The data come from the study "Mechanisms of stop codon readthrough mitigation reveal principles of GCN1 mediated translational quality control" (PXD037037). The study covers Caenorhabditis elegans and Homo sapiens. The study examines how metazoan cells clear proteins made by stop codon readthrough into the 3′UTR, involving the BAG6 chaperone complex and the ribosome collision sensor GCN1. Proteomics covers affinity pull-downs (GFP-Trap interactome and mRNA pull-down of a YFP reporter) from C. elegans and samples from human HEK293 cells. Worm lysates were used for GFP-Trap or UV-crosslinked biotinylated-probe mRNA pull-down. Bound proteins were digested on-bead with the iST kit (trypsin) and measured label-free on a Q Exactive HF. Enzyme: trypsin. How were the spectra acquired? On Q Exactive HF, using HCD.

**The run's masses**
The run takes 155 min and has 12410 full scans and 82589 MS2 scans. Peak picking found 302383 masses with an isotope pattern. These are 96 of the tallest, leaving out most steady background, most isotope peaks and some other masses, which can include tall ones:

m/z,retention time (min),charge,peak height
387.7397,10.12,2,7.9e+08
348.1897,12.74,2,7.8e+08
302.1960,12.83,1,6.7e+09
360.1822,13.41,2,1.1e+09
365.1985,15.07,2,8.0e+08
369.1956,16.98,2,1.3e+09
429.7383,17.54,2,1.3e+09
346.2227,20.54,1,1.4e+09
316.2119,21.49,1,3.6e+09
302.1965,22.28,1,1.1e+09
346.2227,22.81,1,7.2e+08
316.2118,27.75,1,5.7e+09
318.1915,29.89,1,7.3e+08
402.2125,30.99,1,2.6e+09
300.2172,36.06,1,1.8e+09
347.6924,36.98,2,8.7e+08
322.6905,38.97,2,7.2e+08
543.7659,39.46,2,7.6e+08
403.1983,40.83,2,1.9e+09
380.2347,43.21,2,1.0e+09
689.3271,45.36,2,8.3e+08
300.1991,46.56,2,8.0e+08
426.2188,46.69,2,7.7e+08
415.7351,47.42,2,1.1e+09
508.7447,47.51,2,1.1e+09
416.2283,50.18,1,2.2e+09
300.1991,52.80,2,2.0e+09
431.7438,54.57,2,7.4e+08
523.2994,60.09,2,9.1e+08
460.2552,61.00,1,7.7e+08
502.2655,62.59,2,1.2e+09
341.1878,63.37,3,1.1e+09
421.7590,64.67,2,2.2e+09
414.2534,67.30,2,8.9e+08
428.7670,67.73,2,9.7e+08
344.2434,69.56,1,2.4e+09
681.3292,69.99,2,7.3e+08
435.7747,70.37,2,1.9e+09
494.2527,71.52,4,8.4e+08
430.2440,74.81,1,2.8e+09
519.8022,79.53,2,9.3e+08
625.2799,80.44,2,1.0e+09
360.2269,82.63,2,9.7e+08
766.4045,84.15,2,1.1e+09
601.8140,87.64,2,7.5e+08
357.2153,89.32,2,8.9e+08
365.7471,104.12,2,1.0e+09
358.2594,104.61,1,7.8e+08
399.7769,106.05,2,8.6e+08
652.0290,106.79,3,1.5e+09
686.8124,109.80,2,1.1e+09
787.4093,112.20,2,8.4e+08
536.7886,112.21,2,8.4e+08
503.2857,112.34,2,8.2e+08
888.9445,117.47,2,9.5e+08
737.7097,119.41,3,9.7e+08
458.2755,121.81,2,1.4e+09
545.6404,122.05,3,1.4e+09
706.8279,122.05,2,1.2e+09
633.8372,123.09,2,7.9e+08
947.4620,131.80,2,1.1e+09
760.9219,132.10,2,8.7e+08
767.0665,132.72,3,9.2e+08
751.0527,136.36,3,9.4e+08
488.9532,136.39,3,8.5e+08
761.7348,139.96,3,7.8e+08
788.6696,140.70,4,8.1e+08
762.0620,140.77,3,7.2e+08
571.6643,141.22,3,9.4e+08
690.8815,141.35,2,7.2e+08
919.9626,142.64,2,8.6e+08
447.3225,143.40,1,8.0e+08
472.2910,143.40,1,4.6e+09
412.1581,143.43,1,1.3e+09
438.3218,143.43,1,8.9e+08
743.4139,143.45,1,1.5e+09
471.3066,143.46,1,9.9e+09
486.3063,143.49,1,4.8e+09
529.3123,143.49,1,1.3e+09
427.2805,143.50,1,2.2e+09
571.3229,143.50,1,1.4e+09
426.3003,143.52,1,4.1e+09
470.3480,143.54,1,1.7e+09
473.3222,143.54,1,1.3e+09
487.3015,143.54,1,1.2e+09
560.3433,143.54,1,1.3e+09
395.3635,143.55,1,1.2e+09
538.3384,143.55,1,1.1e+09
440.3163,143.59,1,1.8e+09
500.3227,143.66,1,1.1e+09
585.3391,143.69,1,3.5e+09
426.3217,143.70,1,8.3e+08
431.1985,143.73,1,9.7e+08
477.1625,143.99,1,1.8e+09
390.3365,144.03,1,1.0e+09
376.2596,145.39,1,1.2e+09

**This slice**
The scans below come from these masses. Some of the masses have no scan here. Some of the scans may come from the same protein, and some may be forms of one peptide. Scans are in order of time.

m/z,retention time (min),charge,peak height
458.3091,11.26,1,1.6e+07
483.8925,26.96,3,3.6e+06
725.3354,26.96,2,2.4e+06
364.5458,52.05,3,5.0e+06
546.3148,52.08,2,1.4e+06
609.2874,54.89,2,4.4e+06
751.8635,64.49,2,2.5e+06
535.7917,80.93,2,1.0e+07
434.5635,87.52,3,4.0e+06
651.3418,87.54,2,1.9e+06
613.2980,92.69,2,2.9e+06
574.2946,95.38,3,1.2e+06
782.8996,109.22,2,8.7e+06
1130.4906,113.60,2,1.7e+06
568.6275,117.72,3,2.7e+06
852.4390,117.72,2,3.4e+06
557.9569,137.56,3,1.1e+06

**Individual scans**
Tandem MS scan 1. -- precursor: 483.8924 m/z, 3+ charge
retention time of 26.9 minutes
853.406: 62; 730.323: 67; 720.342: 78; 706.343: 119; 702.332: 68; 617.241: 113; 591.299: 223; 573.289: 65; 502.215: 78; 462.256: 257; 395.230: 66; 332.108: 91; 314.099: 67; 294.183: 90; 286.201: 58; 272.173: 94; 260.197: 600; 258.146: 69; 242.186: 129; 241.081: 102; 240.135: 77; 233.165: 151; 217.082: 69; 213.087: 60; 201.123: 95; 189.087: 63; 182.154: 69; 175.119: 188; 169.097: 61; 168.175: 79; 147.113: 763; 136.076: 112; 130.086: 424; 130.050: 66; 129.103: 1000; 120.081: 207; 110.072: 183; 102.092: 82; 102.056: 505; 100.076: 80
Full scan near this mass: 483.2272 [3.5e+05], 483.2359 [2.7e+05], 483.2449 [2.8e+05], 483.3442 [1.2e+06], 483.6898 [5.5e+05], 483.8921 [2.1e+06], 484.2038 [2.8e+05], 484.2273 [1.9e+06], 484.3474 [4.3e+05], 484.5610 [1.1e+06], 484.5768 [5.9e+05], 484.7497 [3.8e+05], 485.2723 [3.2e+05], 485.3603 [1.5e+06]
Proposed peptide: IKEEDDEESDIK (99%)
Ions assigned: 147.113 y1, 260.197 y2, 462.256 y4, 591.299 y5, 720.342 y6, 242.186 b2, 730.323 b6, 129.103 y1-H2O, 130.086 y1-NH3, 573.289 y5-H2O, 702.332 y6-H2O, 314.099 int(ESD-H2O), 332.108 int(ESD), 502.215 int(KEED), 102.056 imm. E

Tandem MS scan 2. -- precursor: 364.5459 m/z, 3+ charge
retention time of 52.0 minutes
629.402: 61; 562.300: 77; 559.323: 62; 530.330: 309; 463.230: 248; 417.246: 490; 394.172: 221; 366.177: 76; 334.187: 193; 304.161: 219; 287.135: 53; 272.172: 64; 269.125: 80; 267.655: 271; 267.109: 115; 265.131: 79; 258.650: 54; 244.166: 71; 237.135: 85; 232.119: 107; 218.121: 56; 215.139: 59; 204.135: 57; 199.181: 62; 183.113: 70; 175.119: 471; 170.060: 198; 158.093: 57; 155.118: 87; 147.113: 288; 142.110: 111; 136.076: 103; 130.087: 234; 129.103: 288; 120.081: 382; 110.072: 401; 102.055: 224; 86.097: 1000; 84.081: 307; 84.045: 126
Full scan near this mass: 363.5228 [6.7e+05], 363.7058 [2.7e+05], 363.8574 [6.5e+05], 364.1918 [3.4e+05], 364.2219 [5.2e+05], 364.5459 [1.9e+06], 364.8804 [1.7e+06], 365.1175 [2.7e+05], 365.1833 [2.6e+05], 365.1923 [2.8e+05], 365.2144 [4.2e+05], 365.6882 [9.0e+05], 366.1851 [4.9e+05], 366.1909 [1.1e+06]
Proposed peptide: PVHEVLLER (99%)
Ions assigned: 175.119 y1, 304.161 y2, 417.246 y3, 530.330 y4, 629.402 y5, 334.187 b3, 463.230 b4, 232.119 b4++, 562.300 b5, 158.093 y1-NH3, 287.135 y2-NH3, 237.135 int(VH), 267.109 int(HE), 366.177 int(VHE), 84.045 imm. E-H2O, 86.097 imm. L/I, 102.055 imm. E, 110.072 imm. H

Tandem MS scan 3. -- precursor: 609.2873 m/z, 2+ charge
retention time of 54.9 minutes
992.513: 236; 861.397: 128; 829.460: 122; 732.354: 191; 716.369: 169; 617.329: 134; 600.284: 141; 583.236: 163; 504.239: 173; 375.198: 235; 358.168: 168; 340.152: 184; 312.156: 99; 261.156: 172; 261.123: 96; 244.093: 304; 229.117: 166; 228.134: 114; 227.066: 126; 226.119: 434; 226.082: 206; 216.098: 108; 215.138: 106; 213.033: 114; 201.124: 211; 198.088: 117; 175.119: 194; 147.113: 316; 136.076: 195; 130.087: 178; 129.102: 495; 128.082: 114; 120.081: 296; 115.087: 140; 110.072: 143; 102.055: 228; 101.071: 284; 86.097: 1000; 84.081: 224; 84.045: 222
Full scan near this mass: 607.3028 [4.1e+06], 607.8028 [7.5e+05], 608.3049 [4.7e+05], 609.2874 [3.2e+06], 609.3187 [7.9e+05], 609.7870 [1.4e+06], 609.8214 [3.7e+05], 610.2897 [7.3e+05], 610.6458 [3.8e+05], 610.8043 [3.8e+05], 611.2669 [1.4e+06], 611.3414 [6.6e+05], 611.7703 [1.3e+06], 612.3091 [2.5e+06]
Proposed peptide: QDLEDLENNK (99%)
Ions assigned: 147.113 y1, 261.156 y2, 375.198 y3, 504.239 y4, 617.329 y5, 732.354 y6, 861.397 y7, 244.093 b2, 129.102 y1-H2O, 130.087 y1-NH3, 358.168 y3-NH3, 226.082 b2-H2O, 227.066 b2-NH3, 340.152 b3-NH3, 583.236 b5-H2O, 101.071 a1, 216.098 a2, 600.284 parent-H2O++, 201.124 int(DL-CO), 229.117 int(DL), 84.045 imm. E-H2O, 84.081 imm. K-NH3, 86.097 imm. L/I, 102.055 imm. E

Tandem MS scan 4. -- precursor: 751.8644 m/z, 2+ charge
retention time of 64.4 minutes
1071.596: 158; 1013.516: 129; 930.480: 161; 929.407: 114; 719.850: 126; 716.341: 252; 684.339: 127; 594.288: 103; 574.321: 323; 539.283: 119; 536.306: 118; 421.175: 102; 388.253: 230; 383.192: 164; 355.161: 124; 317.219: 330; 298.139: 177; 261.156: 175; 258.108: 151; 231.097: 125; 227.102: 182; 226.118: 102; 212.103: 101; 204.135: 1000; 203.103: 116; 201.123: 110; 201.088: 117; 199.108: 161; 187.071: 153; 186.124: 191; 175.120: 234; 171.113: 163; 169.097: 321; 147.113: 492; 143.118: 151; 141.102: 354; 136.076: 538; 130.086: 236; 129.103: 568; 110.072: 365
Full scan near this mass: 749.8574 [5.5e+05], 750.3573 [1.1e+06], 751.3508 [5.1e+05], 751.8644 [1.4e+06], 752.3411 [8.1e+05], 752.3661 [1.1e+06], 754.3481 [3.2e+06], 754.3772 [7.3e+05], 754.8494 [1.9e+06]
Proposed peptide: APEQM(ox)ENIGEAIGK (99%)
Ions assigned: 147.113 y1, 204.135 y2, 317.219 y3, 388.253 y4, 574.321 y6, 930.480 y9, 716.341 y13++, 169.097 b2, 298.139 b3, 929.407 b8, 129.103 y1-H2O, 130.086 y1-NH3, 186.124 y2-H2O, 594.288 y11-H2O++, 684.339 y13-CH4SO++, 141.102 a2, 143.118 int(IG-CO), 171.113 int(IG), 187.071 int(GE), 199.108 int(PE-CO), 201.088 int(EA), 227.102 int(PE), 258.108 int(EQ), 355.161 int(PEQ)

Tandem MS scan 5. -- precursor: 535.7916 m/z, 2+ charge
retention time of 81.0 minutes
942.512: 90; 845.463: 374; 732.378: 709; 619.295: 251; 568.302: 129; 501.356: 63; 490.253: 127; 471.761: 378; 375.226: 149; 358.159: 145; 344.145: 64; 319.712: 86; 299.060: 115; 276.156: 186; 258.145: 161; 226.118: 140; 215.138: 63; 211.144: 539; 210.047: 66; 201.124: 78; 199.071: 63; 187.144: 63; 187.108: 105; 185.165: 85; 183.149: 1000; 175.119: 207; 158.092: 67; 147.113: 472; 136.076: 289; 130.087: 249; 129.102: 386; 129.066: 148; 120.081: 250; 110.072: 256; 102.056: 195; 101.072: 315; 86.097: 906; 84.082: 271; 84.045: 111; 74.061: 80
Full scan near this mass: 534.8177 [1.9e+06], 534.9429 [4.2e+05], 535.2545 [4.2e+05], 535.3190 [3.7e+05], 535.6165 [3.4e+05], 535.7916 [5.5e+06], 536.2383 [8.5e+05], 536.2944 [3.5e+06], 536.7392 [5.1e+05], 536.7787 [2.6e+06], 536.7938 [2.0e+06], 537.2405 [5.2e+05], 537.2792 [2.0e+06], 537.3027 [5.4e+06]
Proposed peptide: GAPLIEDVEK (99%)
Ions assigned: 147.113 y1, 276.156 y2, 375.226 y3, 490.253 y4, 619.295 y5, 732.378 y6, 845.463 y7, 942.512 y8, 471.761 y8++, 129.066 b2, 226.118 b3, 129.102 y1-H2O, 130.087 y1-NH3, 258.145 y2-H2O, 101.072 a2, 183.149 int(PL-CO), 211.144 int(PL), 344.145 int(EDV), 358.159 int(IED), 568.302 int(PLIED), 84.045 imm. E-H2O, 84.082 imm. K-NH3, 86.097 imm. L/I, 102.056 imm. E

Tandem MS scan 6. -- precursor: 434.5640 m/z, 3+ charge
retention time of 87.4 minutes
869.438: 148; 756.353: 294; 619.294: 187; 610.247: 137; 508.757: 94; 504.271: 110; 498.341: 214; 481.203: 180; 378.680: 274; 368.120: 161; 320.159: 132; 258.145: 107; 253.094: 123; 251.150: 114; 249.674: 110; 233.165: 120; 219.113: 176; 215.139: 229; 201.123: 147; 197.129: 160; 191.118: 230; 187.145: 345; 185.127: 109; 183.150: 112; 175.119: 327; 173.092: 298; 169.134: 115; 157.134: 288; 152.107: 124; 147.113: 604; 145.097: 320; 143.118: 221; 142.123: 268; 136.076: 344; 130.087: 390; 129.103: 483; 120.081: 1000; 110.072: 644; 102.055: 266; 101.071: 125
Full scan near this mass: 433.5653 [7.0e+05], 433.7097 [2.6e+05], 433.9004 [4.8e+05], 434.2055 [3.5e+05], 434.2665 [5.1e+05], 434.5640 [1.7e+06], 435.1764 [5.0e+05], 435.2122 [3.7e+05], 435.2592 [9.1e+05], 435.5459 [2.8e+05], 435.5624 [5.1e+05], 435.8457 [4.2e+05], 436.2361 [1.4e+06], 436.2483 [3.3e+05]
Proposed peptide: LTAFLHDDLEK (99%)
Ions assigned: 147.113 y1, 504.271 y4, 619.294 y5, 756.353 y6, 378.680 y6++, 869.438 y7, 508.757 y8++, 215.139 b2, 129.103 y1-H2O, 130.087 y1-NH3, 258.145 y2-H2O, 197.129 b2-H2O, 187.145 a2, 145.097 int(TA-CO), 173.092 int(TA), 191.118 int(AF-CO), 219.113 int(AF), 251.150 int(LH), 253.094 int(HD), 320.159 int(TAF), 368.120 int(HDD), 481.203 int(LHDD), 102.055 imm. E, 110.072 imm. H, 120.081 imm. F

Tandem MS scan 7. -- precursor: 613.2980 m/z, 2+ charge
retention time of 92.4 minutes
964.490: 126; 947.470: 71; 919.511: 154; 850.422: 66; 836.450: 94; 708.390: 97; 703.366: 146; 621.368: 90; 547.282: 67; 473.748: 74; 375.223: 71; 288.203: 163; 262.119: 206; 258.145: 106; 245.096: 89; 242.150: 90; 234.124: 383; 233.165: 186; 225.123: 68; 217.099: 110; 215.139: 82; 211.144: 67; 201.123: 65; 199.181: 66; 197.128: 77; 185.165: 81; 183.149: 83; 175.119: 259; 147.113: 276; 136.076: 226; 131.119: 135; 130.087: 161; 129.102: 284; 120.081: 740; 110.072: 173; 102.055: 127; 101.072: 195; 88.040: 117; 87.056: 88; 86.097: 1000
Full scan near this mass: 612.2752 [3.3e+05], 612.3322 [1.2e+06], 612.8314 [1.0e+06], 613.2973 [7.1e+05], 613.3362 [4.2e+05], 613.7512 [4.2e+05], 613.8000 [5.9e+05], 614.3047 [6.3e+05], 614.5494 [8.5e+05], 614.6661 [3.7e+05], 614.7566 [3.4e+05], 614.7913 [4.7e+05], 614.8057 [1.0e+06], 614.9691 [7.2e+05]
Proposed peptide: NFNFGGDVVEK (99%)
Ions assigned: 147.113 y1, 375.223 y3, 703.366 y7, 850.422 y8, 964.490 y9, 262.119 b2, 129.102 y1-H2O, 130.087 y1-NH3, 258.145 y2-H2O, 245.096 b2-NH3, 87.056 a1, 234.124 a2, 88.040 imm. D, 102.055 imm. E, 120.081 imm. F

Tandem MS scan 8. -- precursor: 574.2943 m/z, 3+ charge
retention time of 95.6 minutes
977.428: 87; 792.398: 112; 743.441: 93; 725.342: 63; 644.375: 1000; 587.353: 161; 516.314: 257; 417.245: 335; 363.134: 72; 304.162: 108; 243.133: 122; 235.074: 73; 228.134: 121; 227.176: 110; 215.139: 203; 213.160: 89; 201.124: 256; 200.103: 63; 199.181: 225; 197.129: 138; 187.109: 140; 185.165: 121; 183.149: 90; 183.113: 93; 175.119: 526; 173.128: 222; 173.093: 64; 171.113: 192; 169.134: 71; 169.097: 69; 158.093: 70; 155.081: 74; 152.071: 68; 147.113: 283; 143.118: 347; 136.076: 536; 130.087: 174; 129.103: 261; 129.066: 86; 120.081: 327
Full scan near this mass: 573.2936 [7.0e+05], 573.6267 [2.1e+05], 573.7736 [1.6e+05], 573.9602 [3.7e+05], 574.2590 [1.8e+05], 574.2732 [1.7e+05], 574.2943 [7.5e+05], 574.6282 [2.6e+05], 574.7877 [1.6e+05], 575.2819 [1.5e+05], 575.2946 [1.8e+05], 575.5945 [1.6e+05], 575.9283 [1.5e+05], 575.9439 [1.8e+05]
Proposed peptide: IISM(ox)QEGSDVGAVLER isolated at M+1 (99%)
Ions assigned: 175.119 y1, 304.162 y2, 417.245 y3, 516.314 y4, 587.353 y5, 644.375 y6, 743.441 y7, 227.176 b2, 977.428 b9, 158.093 y1-NH3, 199.181 a2, 228.134 int(VGA), 363.134 int(SM(ox)Q)

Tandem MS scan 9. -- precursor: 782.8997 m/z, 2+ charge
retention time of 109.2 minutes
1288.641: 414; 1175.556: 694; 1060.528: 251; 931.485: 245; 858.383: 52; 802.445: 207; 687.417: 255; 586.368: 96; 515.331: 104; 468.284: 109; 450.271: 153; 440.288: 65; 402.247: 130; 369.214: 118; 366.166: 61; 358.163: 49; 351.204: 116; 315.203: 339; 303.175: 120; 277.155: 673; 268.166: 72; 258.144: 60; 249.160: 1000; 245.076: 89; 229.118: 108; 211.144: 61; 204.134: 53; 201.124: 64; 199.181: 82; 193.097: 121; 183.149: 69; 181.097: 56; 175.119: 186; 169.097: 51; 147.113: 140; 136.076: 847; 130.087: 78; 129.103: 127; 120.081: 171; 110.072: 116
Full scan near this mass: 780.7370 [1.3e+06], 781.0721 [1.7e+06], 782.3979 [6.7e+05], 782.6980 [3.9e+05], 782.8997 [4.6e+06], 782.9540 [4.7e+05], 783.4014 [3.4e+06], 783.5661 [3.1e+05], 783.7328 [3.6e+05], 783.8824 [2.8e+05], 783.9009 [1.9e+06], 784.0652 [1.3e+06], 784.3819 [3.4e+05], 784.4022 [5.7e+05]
Proposed peptide: YLIDEEDTALVQR (99%)
Ions assigned: 175.119 y1, 303.175 y2, 402.247 y3, 515.331 y4, 586.368 y5, 687.417 y6, 802.445 y7, 931.485 y8, 1060.528 y9, 1175.556 y10, 1288.641 y11, 277.155 b2, 249.160 a2, 201.124 int(ID-CO), 229.118 int(ID), 245.076 int(DE), 358.163 int(IDE), 136.076 imm. Y

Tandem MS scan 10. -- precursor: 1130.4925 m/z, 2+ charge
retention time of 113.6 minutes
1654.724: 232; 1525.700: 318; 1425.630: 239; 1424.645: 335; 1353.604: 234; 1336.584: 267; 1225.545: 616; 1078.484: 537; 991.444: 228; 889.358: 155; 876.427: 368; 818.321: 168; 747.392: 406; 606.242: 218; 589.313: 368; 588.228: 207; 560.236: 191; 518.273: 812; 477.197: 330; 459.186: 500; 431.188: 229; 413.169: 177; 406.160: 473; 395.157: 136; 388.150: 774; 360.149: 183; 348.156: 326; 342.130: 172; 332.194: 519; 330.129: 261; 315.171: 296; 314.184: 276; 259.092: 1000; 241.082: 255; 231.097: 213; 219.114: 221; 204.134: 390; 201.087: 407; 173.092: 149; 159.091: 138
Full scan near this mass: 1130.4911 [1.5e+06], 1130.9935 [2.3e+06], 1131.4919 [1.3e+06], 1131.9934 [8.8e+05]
Proposed peptide: EEFAEETAQFSDEGTAWQGK (99%)
Ions assigned: 204.134 y2, 332.194 y3, 518.273 y4, 589.313 y5, 747.392 y7, 876.427 y8, 991.444 y9, 1078.484 y10, 1225.545 y11, 1353.604 y12, 1424.645 y13, 1525.700 y14, 1654.724 y15, 259.092 b2, 406.160 b3, 477.197 b4, 606.242 b5, 314.184 y3-H2O, 315.171 y3-NH3, 1336.584 y12-NH3, 241.082 b2-H2O, 388.150 b3-H2O, 459.186 b4-H2O, 588.228 b5-H2O, 818.321 b7-H2O, 889.358 b8-H2O, 231.097 a2, 173.092 int(TA), 201.087 int(AE), 219.114 int(FA), 330.129 int(AEE), 348.156 int(EFA), 159.091 imm. W

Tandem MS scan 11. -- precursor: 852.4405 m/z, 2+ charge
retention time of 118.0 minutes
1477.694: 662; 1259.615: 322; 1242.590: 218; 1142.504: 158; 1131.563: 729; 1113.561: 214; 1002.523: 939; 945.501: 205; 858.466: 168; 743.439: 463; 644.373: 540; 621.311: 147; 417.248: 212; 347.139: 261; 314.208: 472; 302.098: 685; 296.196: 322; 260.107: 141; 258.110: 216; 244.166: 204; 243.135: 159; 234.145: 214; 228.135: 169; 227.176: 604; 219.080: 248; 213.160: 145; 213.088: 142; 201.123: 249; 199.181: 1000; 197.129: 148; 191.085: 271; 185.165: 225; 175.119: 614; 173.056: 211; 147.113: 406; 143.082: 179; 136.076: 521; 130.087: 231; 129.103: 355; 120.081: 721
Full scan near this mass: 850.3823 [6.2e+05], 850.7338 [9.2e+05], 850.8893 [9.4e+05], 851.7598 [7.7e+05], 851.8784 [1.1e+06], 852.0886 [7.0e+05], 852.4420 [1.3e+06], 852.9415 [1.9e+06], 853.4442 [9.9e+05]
Proposed peptide: IISMQEGSDVGAVLER (99%)
Ions assigned: 175.119 y1, 417.248 y3, 644.373 y6, 743.439 y7, 858.466 y8, 945.501 y9, 1002.523 y10, 1131.563 y11, 1259.615 y12, 1477.694 y14, 227.176 b2, 314.208 b3, 1113.561 y11-H2O, 1242.590 y12-NH3, 621.311 y12-H2O++, 296.196 b3-H2O, 199.181 a2, 185.165 int(VL-CO), 191.085 int(SM-CO), 201.123 int(IS), 213.160 int(VL), 219.080 int(SM), 228.135 int(VGA), 243.135 int(LE), 258.110 int(QE), 260.107 int(MQ), 347.139 int(SMQ)

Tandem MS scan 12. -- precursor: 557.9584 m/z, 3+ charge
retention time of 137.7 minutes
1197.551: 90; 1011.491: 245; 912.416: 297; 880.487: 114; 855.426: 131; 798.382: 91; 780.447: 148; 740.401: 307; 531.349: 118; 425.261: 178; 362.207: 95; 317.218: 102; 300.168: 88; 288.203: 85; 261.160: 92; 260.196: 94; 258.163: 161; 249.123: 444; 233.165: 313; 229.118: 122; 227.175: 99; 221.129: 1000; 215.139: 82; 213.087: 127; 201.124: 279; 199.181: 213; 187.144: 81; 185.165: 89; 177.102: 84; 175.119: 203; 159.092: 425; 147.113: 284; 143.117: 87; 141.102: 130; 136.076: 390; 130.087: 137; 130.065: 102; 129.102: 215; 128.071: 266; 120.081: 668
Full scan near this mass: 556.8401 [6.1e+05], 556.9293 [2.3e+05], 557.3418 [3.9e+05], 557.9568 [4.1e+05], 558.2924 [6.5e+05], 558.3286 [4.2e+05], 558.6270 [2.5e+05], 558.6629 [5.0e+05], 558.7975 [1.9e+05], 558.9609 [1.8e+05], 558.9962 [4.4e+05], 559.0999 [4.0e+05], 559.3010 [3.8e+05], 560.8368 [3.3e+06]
Proposed peptide: TFLIWVNEEDHLR (99%)
Ions assigned: 175.119 y1, 288.203 y2, 425.261 y3, 912.416 y7, 1011.491 y8, 249.123 b2, 362.207 b3, 221.129 a2, 199.181 int(LI-CO), 227.175 int(LI), 233.165 int(FL-CO), 261.160 int(FL), 300.168 int(IW), 120.081 imm. F, 159.092 imm. W

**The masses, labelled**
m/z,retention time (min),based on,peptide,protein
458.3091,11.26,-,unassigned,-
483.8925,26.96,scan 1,IKEEDDEESDIK,ncbp-1
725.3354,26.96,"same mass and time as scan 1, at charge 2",IKEEDDEESDIK,ncbp-1
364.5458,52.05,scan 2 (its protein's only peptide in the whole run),PVHEVLLER,acs-7 (rests on one peptide)
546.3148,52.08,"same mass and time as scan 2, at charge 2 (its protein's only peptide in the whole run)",PVHEVLLER,acs-7 (rests on one peptide)
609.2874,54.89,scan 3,QDLEDLENNK,ncbp-1
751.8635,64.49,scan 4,APEQM(ox)ENIGEAIGK,ncbp-1
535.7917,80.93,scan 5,GAPLIEDVEK,ncbp-1
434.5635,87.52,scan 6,LTAFLHDDLEK,ncbp-1
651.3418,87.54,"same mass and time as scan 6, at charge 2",LTAFLHDDLEK,ncbp-1
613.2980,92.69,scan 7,NFNFGGDVVEK,ncbp-1
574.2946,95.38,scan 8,IISM(ox)QEGSDVGAVLER isolated at M+1,argk-1
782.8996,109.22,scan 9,YLIDEEDTALVQR,ncbp-1
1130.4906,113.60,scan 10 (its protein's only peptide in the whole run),EEFAEETAQFSDEGTAWQGK,cpg-20 (rests on one peptide)
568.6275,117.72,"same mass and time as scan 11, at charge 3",IISMQEGSDVGAVLER,argk-1
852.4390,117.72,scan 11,IISMQEGSDVGAVLER,argk-1
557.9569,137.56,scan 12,TFLIWVNEEDHLR,argk-1

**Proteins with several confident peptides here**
- Scans 1, 3, 4, 5, 6, 7 and 9: 7 peptides of Nuclear cap-binding protein subunit 1 (ncbp-1, O01763). These scans cover residues 20-29, 53-63, 97-107, 188-201, 489-501, 665-676 and 689-698 of its 798 residues.
- Scans 8, 11 and 12: 2 peptides of arginine kinase (argk-1, O45518). These scans cover residues 233-261 of its 372 residues.